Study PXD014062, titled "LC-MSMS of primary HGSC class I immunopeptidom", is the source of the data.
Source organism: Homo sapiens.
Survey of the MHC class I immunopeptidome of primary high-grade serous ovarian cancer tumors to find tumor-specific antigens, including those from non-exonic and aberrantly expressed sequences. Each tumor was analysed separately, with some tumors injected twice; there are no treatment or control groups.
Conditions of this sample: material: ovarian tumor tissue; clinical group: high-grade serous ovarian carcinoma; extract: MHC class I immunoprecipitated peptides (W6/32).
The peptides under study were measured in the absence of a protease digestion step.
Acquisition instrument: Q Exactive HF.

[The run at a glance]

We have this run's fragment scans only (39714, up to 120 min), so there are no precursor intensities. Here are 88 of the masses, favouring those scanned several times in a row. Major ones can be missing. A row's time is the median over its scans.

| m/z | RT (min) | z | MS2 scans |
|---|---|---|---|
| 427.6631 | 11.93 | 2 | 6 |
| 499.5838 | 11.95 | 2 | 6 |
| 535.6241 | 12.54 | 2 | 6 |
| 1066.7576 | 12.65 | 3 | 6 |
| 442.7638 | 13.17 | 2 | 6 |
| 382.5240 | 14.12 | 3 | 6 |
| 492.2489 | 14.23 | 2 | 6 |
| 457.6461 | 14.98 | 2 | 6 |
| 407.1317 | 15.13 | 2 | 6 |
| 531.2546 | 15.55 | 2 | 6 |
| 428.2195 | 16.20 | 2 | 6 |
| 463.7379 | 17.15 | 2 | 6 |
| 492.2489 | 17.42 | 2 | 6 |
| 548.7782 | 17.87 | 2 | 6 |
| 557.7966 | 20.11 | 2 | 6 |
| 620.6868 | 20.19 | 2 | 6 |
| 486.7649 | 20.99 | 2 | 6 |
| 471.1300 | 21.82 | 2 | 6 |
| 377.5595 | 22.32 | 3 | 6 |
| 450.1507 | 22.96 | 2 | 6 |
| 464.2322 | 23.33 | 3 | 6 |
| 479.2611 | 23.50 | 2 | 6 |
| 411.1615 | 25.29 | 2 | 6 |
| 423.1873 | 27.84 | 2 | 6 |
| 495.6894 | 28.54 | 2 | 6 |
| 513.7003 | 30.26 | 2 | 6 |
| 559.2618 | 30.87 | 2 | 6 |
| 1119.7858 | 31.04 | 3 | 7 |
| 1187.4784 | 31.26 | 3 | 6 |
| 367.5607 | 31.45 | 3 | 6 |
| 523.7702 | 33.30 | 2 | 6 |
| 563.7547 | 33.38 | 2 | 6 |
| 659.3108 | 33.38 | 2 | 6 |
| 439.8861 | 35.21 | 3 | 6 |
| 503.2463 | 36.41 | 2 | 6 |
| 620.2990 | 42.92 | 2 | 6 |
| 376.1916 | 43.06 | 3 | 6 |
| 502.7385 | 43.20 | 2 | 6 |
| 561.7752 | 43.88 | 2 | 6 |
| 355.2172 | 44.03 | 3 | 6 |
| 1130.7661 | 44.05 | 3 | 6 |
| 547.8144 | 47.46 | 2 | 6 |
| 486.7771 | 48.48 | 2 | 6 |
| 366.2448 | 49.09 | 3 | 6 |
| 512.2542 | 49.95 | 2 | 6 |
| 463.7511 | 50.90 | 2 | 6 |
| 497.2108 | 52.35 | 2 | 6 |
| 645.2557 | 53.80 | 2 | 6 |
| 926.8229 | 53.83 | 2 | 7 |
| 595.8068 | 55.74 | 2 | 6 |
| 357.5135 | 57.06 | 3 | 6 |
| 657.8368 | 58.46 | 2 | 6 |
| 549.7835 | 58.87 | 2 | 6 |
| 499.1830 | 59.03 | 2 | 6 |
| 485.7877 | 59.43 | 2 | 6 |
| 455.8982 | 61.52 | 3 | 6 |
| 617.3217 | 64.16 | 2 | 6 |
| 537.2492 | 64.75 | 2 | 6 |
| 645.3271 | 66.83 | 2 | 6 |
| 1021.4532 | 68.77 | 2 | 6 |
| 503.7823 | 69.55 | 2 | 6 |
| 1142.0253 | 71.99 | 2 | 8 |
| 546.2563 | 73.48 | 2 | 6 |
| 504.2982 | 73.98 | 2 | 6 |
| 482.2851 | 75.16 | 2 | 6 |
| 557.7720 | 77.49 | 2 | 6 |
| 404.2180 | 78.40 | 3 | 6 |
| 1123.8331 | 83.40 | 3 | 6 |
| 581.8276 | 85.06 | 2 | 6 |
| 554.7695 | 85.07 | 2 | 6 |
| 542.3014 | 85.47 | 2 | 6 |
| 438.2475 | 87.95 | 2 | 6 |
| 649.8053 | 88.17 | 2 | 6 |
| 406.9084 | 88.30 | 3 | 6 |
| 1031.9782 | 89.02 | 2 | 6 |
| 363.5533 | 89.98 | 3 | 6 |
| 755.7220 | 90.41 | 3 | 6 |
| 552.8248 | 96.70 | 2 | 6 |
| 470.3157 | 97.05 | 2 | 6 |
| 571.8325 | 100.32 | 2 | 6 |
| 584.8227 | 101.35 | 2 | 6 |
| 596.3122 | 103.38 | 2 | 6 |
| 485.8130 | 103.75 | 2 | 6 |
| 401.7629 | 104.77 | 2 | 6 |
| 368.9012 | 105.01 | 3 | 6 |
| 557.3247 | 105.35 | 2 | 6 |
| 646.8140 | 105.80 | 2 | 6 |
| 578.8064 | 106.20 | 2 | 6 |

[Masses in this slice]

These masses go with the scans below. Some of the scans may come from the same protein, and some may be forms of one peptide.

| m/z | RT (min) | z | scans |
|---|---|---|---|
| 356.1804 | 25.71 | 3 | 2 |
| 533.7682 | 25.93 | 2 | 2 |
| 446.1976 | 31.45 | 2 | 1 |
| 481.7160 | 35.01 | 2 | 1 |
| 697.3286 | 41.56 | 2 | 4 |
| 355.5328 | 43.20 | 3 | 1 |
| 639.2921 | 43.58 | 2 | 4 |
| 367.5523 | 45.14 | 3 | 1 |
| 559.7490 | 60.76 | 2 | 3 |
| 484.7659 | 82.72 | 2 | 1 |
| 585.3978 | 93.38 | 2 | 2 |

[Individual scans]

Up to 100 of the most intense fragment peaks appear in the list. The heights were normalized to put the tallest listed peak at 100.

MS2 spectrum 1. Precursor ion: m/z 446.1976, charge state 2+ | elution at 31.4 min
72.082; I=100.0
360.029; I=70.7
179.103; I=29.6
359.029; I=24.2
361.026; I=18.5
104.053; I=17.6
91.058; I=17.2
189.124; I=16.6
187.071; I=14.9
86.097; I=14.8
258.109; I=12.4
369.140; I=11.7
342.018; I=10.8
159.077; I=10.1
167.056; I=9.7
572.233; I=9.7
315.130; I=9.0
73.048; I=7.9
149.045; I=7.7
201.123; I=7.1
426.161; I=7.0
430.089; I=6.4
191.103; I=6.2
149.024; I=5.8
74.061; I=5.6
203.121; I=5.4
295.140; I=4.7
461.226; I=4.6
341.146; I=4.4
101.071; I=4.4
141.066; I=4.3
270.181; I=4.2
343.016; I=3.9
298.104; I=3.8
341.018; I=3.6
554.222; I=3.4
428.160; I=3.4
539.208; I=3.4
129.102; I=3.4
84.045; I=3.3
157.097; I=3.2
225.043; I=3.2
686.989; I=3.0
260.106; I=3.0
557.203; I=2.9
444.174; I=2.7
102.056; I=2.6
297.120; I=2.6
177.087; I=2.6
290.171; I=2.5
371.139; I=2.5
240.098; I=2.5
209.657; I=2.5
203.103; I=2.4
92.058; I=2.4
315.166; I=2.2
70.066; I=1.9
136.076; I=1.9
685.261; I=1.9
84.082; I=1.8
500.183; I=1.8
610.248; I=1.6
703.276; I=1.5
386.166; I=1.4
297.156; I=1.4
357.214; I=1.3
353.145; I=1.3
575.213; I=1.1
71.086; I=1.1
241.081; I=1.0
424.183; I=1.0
Fragment matches: 72.082: imm. V; 84.045: imm. E-H2O; 101.071: imm. Q; 102.056: imm. E; 104.053: imm. M; 159.077: a2; 187.071: b2; 189.124: y2; 240.098: internal EGA-H2O; 258.109: internal EGA; 260.106: internal GAM; 297.120: b3-H2O; 298.104: b3-NH3; 315.130: b3; 386.166: internal QEGA; 426.161: b4-H2O; 444.174: b4; 554.222: b6-H2O; 572.233: b6; 685.261: b7-H2O; 703.276: b7
Sequences that fit:
- GEQEGAMVA, 99%

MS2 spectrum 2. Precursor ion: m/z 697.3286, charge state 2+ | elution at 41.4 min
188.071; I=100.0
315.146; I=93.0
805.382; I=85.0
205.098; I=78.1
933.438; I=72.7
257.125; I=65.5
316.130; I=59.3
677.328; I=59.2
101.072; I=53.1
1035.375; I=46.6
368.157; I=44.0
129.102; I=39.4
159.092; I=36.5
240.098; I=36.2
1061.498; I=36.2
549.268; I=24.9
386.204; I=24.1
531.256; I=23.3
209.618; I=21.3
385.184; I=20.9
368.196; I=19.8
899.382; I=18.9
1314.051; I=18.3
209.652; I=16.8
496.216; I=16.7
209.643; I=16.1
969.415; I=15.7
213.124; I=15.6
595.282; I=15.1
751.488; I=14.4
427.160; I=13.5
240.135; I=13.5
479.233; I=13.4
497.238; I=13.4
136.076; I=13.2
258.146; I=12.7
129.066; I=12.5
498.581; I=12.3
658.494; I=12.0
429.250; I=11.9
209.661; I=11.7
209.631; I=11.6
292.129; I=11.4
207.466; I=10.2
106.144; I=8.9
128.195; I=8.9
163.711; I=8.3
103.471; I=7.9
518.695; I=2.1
Fragment matches: 101.072: imm. Q; 136.076: imm. Y; 159.092: imm. W; 205.098: y1; 240.135: b2-H2O; 257.125: internal QQ; 258.146: b2; 292.129: internal QY; 315.146: y2-H2O; 316.130: y2-NH3; 368.196: b3-H2O; 385.184: internal QQQ; 386.204: b3; 531.256: b8^2; 549.268: b4; 595.282: b9^2; 677.328: b5; 805.382: b6; 933.438: b7; 1061.498: b8
Sequences that fit:
- KEQYQQQQQW, 99%

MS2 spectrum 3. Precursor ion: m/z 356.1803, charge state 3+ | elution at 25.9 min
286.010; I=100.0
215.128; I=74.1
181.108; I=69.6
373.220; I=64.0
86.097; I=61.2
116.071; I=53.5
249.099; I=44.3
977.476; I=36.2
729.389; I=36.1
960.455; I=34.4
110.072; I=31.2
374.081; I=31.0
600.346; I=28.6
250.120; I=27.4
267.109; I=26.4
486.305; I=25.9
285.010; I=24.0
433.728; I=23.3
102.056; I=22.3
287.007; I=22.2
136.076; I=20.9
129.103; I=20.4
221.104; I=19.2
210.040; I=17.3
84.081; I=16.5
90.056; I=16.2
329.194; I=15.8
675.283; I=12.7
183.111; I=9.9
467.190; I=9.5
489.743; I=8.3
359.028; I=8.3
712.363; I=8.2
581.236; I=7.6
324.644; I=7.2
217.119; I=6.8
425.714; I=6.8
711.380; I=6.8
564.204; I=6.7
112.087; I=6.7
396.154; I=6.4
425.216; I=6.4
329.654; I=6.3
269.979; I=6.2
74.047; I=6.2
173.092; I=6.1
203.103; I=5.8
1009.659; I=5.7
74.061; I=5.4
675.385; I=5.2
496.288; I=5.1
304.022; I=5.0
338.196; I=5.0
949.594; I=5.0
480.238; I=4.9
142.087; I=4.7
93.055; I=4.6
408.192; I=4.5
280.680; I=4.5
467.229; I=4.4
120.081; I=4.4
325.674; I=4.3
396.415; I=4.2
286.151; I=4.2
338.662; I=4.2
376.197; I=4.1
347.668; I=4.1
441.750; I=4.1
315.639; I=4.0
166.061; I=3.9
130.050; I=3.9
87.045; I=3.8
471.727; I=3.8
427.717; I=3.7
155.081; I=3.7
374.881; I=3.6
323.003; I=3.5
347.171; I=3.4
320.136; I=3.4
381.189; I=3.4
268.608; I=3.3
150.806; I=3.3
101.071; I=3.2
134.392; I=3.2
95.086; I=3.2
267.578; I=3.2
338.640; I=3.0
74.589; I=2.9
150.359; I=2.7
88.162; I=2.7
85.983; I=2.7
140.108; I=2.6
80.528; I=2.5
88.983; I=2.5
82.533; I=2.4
Fragment matches: 74.061: imm. T; 86.097: imm. L/I; 102.056: imm. E; 110.072: imm. H; 112.087: imm. R-NH3; 116.071: y1; 173.092: a2; 217.119: y2; 320.136: b3-H2O; 373.220: y3; 396.154: internal EHE; 425.216: y7-NH3^2; 425.714: b7^2; 433.728: y7^2; 467.190: b4; 467.229: b8-H2O^2; 486.305: y4; 564.204: b5-NH3; 581.236: b5; 600.346: y5; 711.380: y6-H2O; 712.363: y6-NH3; 729.389: y6; 977.476: y8-H2O
Sequences that fit:
- AEHENLRTP, 99%

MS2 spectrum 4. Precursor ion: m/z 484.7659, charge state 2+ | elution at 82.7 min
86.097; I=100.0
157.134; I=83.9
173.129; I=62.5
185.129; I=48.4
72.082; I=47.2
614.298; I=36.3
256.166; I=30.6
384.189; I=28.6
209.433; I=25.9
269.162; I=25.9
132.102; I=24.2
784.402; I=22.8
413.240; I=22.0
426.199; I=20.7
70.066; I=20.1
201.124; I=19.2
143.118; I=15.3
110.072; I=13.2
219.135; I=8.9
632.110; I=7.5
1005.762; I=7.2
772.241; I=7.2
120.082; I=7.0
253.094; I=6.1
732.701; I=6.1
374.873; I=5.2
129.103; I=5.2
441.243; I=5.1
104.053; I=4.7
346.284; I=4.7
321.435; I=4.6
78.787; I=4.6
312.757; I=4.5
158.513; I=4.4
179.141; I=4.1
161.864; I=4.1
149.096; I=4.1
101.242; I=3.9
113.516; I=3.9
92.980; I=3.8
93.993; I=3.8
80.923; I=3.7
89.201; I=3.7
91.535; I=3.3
Fragment matches: 72.082: imm. V; 86.097: imm. L/I; 104.053: imm. M; 110.072: imm. H; 132.102: y1; 157.134: a2; 185.129: b2; 253.094: internal DH; 256.166: b3; 269.162: y2; 384.189: y3; 614.298: y5; 784.402: y7
Sequences that fit:
- ALAVMVDHL, 99%

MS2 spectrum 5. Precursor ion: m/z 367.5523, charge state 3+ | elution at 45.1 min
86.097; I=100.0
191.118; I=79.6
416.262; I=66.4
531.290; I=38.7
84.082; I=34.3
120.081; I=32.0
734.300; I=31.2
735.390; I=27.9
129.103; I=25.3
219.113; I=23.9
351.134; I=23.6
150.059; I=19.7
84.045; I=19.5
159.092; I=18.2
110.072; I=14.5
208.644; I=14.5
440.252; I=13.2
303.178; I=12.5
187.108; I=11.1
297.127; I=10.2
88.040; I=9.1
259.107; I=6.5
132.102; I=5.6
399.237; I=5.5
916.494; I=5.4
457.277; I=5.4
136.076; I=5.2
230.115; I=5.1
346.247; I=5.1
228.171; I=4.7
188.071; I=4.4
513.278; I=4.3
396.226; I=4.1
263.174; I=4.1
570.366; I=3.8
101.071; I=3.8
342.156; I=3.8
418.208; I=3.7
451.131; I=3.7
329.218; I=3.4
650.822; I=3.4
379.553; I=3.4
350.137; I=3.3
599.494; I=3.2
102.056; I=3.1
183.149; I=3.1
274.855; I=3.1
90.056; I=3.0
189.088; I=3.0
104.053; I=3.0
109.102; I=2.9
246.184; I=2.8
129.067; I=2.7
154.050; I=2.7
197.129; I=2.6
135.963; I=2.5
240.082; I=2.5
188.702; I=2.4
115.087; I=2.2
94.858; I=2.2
Fragment matches: 84.045: imm. Q-NH3; 84.082: imm. K-NH3; 86.097: imm. L/I; 88.040: imm. D; 101.071: imm. Q; 132.102: y1; 228.171: b2; 329.218: b3; 399.237: y3-NH3; 416.262: y3; 440.252: b4-NH3; 457.277: b4; 513.278: y4-H2O; 531.290: y4; 570.366: b5
Sequences that fit:
- KVTQLDQRL, 99%

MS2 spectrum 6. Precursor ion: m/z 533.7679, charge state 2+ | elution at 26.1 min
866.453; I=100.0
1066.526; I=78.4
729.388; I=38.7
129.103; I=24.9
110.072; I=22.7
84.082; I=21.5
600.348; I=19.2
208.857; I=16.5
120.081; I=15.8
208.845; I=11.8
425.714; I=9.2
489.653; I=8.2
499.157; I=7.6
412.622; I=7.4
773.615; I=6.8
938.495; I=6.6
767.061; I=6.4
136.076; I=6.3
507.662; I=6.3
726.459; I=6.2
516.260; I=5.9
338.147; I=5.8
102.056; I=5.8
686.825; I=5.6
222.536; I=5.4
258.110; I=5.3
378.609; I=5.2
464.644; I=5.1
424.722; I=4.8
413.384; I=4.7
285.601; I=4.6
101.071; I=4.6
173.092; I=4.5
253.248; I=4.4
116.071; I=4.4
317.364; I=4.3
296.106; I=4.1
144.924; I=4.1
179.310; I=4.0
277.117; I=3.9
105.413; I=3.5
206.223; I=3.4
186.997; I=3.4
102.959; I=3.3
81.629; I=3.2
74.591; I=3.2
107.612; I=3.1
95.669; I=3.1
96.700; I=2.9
The same neutral mass as scan 3, at another charge and at about the same time. Recurring here: that scan's b7^2, y1, y5 and y6.
Fragment matches: 102.056: imm. E; 110.072: imm. H; 116.071: y1; 173.092: a2; 338.147: b3; 424.722: y7-H2O^2; 425.714: b7^2; 600.348: y5; 729.388: y6; 866.453: y7; 1066.526: precursor
Sequences that fit:
- AEHENLRTP, 99%

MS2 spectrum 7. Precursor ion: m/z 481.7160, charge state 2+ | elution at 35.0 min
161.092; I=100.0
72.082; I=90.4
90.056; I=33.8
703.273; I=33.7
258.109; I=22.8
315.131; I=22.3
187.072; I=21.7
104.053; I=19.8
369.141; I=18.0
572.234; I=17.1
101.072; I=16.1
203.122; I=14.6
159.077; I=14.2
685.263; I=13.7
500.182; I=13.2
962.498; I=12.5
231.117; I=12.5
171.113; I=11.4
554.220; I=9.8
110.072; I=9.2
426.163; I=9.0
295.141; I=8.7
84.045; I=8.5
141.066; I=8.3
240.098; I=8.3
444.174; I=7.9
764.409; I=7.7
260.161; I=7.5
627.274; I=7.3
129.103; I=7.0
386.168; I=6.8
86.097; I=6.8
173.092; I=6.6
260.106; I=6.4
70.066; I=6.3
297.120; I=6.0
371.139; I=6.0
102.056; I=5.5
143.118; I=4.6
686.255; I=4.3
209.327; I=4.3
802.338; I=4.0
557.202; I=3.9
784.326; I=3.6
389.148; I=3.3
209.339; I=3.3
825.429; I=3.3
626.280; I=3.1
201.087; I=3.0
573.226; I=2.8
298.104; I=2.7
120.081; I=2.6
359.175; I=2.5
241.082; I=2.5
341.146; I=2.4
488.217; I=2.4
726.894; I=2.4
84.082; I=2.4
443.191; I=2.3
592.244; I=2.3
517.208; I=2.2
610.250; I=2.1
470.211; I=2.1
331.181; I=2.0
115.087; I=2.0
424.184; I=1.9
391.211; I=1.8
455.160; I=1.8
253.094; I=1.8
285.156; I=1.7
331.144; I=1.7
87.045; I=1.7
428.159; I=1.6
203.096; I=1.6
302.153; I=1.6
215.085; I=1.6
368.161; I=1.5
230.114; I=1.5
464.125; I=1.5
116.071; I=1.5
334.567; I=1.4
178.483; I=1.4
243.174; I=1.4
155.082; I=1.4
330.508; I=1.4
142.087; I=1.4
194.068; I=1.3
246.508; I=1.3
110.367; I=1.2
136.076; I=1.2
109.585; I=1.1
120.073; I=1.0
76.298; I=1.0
Relative to scan 1, the neutral mass is about 71.04 Da heavier. The peaks in common include scan 1's b2, b3, b4, b6 and b7. Shifted by that mass: that scan's y2 to 260.161 (y3 here).
Fragment matches: 72.082: imm. V; 84.045: imm. E-H2O; 90.056: y1; 101.072: imm. Q; 102.056: imm. E; 104.053: imm. M; 143.118: internal VA-CO; 159.077: a2; 161.092: y2; 171.113: internal VA; 187.072: b2; 203.122: internal MV-CO; 230.114: internal EQ-CO; 231.117: internal MV; 240.098: internal EQ-H2O; 258.109: internal EQ; 260.106: internal GAM; 260.161: y3; 297.120: b3-H2O; 298.104: b3-NH3; 302.153: internal AMV; 315.131: b3; 359.175: internal GAMV; 386.168: internal QEGA; 389.148: internal EGAM; 426.163: b4-H2O; 444.174: b4; 554.220: b6-H2O; 572.234: b6; 685.263: b7-H2O; 703.273: b7; 784.326: b8-H2O; 802.338: b8
Sequences that fit:
- GEQEGAMVAA, 99%

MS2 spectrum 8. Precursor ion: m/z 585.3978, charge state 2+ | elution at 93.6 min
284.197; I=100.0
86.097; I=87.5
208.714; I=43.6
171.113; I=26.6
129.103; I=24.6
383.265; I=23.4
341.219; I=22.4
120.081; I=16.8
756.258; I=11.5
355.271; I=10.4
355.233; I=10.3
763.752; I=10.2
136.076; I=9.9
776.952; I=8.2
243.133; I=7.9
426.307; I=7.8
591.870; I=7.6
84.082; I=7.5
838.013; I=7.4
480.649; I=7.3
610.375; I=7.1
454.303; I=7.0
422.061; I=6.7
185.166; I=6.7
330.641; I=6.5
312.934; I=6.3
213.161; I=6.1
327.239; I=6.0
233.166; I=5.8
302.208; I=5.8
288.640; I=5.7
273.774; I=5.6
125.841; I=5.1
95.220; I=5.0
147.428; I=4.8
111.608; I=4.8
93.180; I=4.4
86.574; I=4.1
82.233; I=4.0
Fragment matches: nothing assigned
Sequences that fit: no peptide assigned

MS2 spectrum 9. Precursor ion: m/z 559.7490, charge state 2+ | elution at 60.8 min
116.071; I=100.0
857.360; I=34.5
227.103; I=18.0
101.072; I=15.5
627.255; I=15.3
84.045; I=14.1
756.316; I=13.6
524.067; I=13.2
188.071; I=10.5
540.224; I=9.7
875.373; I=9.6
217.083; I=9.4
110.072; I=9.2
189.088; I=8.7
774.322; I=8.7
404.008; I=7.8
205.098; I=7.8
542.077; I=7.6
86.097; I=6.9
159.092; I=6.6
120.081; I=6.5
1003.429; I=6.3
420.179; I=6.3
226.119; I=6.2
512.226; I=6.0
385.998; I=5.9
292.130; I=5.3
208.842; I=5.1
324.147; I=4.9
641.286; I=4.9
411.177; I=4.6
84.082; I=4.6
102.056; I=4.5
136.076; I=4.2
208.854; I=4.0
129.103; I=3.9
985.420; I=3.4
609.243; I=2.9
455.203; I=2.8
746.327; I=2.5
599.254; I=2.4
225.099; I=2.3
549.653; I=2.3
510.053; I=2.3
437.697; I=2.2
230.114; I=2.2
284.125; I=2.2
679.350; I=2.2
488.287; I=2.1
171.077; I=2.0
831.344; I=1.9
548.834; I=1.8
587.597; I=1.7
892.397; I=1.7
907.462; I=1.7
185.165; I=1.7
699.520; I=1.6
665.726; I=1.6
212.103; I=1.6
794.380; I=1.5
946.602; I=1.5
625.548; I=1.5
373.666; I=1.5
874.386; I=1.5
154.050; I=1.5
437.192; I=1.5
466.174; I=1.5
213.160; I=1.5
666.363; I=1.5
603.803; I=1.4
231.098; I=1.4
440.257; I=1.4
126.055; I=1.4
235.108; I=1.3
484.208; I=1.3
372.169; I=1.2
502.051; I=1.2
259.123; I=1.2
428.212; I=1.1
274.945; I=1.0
Fragment matches: 84.045: imm. E-H2O; 101.072: imm. Q; 102.056: imm. E; 110.072: imm. H; 116.071: y1; 120.081: imm. F; 159.092: imm. W; 189.088: a2; 212.103: internal TQ-H2O; 217.083: b2; 225.099: internal HS; 226.119: y2-H2O; 227.103: y2-NH3; 230.114: internal TQ; 235.108: internal SF; 324.147: internal WH; 372.169: internal HSF; 411.177: internal WHS; 512.226: a4; 540.224: b4; 609.243: b5-H2O; 627.255: b5; 746.327: a6; 756.316: b6-H2O; 774.322: b6; 857.360: b7-H2O; 875.373: b7; 985.420: b8-H2O; 1003.429: b8
Sequences that fit:
- SEWHSFTQP, 99%

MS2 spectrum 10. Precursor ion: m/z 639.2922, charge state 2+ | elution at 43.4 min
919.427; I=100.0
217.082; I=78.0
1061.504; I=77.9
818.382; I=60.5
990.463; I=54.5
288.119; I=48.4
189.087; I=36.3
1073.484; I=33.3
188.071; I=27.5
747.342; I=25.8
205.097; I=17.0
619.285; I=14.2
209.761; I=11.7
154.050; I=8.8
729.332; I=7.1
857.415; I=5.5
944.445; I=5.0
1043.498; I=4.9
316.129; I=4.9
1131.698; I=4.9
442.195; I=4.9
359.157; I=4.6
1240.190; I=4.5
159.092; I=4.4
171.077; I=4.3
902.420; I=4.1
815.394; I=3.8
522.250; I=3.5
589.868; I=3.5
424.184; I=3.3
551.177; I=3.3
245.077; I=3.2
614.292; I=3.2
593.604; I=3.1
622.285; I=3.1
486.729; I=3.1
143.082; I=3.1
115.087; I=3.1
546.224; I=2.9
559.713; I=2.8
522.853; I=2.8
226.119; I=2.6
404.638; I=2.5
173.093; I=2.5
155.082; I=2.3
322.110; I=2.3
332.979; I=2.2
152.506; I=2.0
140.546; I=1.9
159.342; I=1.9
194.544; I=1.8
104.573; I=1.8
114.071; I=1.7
Fragment matches: 115.087: internal AA-CO; 143.082: internal AA; 155.082: internal AT-H2O; 159.092: imm. W; 173.093: internal AT; 189.087: a2; 205.097: y1; 217.082: b2; 288.119: b3; 316.129: y2-H2O; 359.157: b4; 442.195: b5-H2O; 486.729: y8-H2O^2; 522.250: y9-H2O^2; 619.285: y4; 729.332: y5-H2O; 747.342: y5; 815.394: b8; 818.382: y6; 919.427: y7; 944.445: b9; 990.463: y8; 1043.498: y9-H2O; 1061.504: y9; 1073.484: b10
Sequences that fit:
- SEAATAQREEW, 99%

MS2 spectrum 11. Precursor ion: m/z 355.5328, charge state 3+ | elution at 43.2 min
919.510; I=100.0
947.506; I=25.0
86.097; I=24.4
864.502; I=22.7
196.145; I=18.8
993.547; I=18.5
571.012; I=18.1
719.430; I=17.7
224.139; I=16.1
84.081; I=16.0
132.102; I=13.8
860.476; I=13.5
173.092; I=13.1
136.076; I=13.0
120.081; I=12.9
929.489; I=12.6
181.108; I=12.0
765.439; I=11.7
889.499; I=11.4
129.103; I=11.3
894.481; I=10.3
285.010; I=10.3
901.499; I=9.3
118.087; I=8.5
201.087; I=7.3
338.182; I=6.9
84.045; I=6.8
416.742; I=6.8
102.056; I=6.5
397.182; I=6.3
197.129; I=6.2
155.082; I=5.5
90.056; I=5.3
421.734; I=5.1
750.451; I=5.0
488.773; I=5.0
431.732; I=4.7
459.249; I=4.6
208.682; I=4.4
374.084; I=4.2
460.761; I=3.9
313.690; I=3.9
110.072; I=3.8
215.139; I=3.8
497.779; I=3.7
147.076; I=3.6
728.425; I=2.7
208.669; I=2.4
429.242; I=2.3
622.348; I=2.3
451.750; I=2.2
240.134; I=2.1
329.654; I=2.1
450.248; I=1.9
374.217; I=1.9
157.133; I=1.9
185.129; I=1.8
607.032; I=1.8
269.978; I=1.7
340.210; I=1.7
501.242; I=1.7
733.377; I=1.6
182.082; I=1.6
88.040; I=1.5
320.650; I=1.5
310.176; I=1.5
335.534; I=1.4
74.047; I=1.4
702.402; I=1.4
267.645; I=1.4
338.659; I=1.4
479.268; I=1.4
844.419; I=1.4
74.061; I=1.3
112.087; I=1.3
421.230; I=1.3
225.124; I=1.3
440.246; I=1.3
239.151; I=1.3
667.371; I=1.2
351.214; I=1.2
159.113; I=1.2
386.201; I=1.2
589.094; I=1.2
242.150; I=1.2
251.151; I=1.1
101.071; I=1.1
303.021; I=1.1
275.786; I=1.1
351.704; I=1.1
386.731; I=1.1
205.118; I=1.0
Fragment matches: 84.045: imm. E-H2O; 86.097: imm. L/I; 102.056: imm. E; 112.087: imm. R-NH3; 118.087: y1; 120.081: imm. F; 173.092: a2; 201.087: b2; 205.118: y2; 313.690: b5^2; 421.734: b7-H2O^2; 860.476: b7; 864.502: y7; 919.510: a8; 929.489: b8-H2O; 947.506: b8; 993.547: y8
Sequences that fit:
- AEIRRFSSV, 90%

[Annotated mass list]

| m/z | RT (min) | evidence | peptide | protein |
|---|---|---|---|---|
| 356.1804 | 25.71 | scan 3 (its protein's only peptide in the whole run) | AEHENLRTP | PSD4 (rests on one peptide) |
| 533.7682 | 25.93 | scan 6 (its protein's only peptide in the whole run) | AEHENLRTP | PSD4 (rests on one peptide) |
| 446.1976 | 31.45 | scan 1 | GEQEGAMVA | HNRNPD |
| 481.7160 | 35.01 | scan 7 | GEQEGAMVAA | HNRNPD |
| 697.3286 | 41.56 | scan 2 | KEQYQQQQQW | HNRNPD |
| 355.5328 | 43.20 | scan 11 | AEIRRFSSV | WDR54 |
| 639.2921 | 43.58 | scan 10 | SEAATAQREEW | HNRNPD |
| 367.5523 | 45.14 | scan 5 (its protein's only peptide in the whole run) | KVTQLDQRL | KCNQ1 (rests on one peptide) |
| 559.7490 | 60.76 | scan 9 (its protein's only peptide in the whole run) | SEWHSFTQP | DSC2 (or a close relative) (rests on one peptide) |
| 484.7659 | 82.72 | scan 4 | ALAVMVDHL | CKAP5 |
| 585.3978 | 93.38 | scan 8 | unassigned | - |

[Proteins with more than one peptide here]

- Scans 1, 2, 7 and 10: 4 peptides of Heterogeneous nuclear ribonucleoprotein D0 (HNRNPD, Q14103). These scans cover residues 24-33, 87-97 and 260-269 of its 355 residues.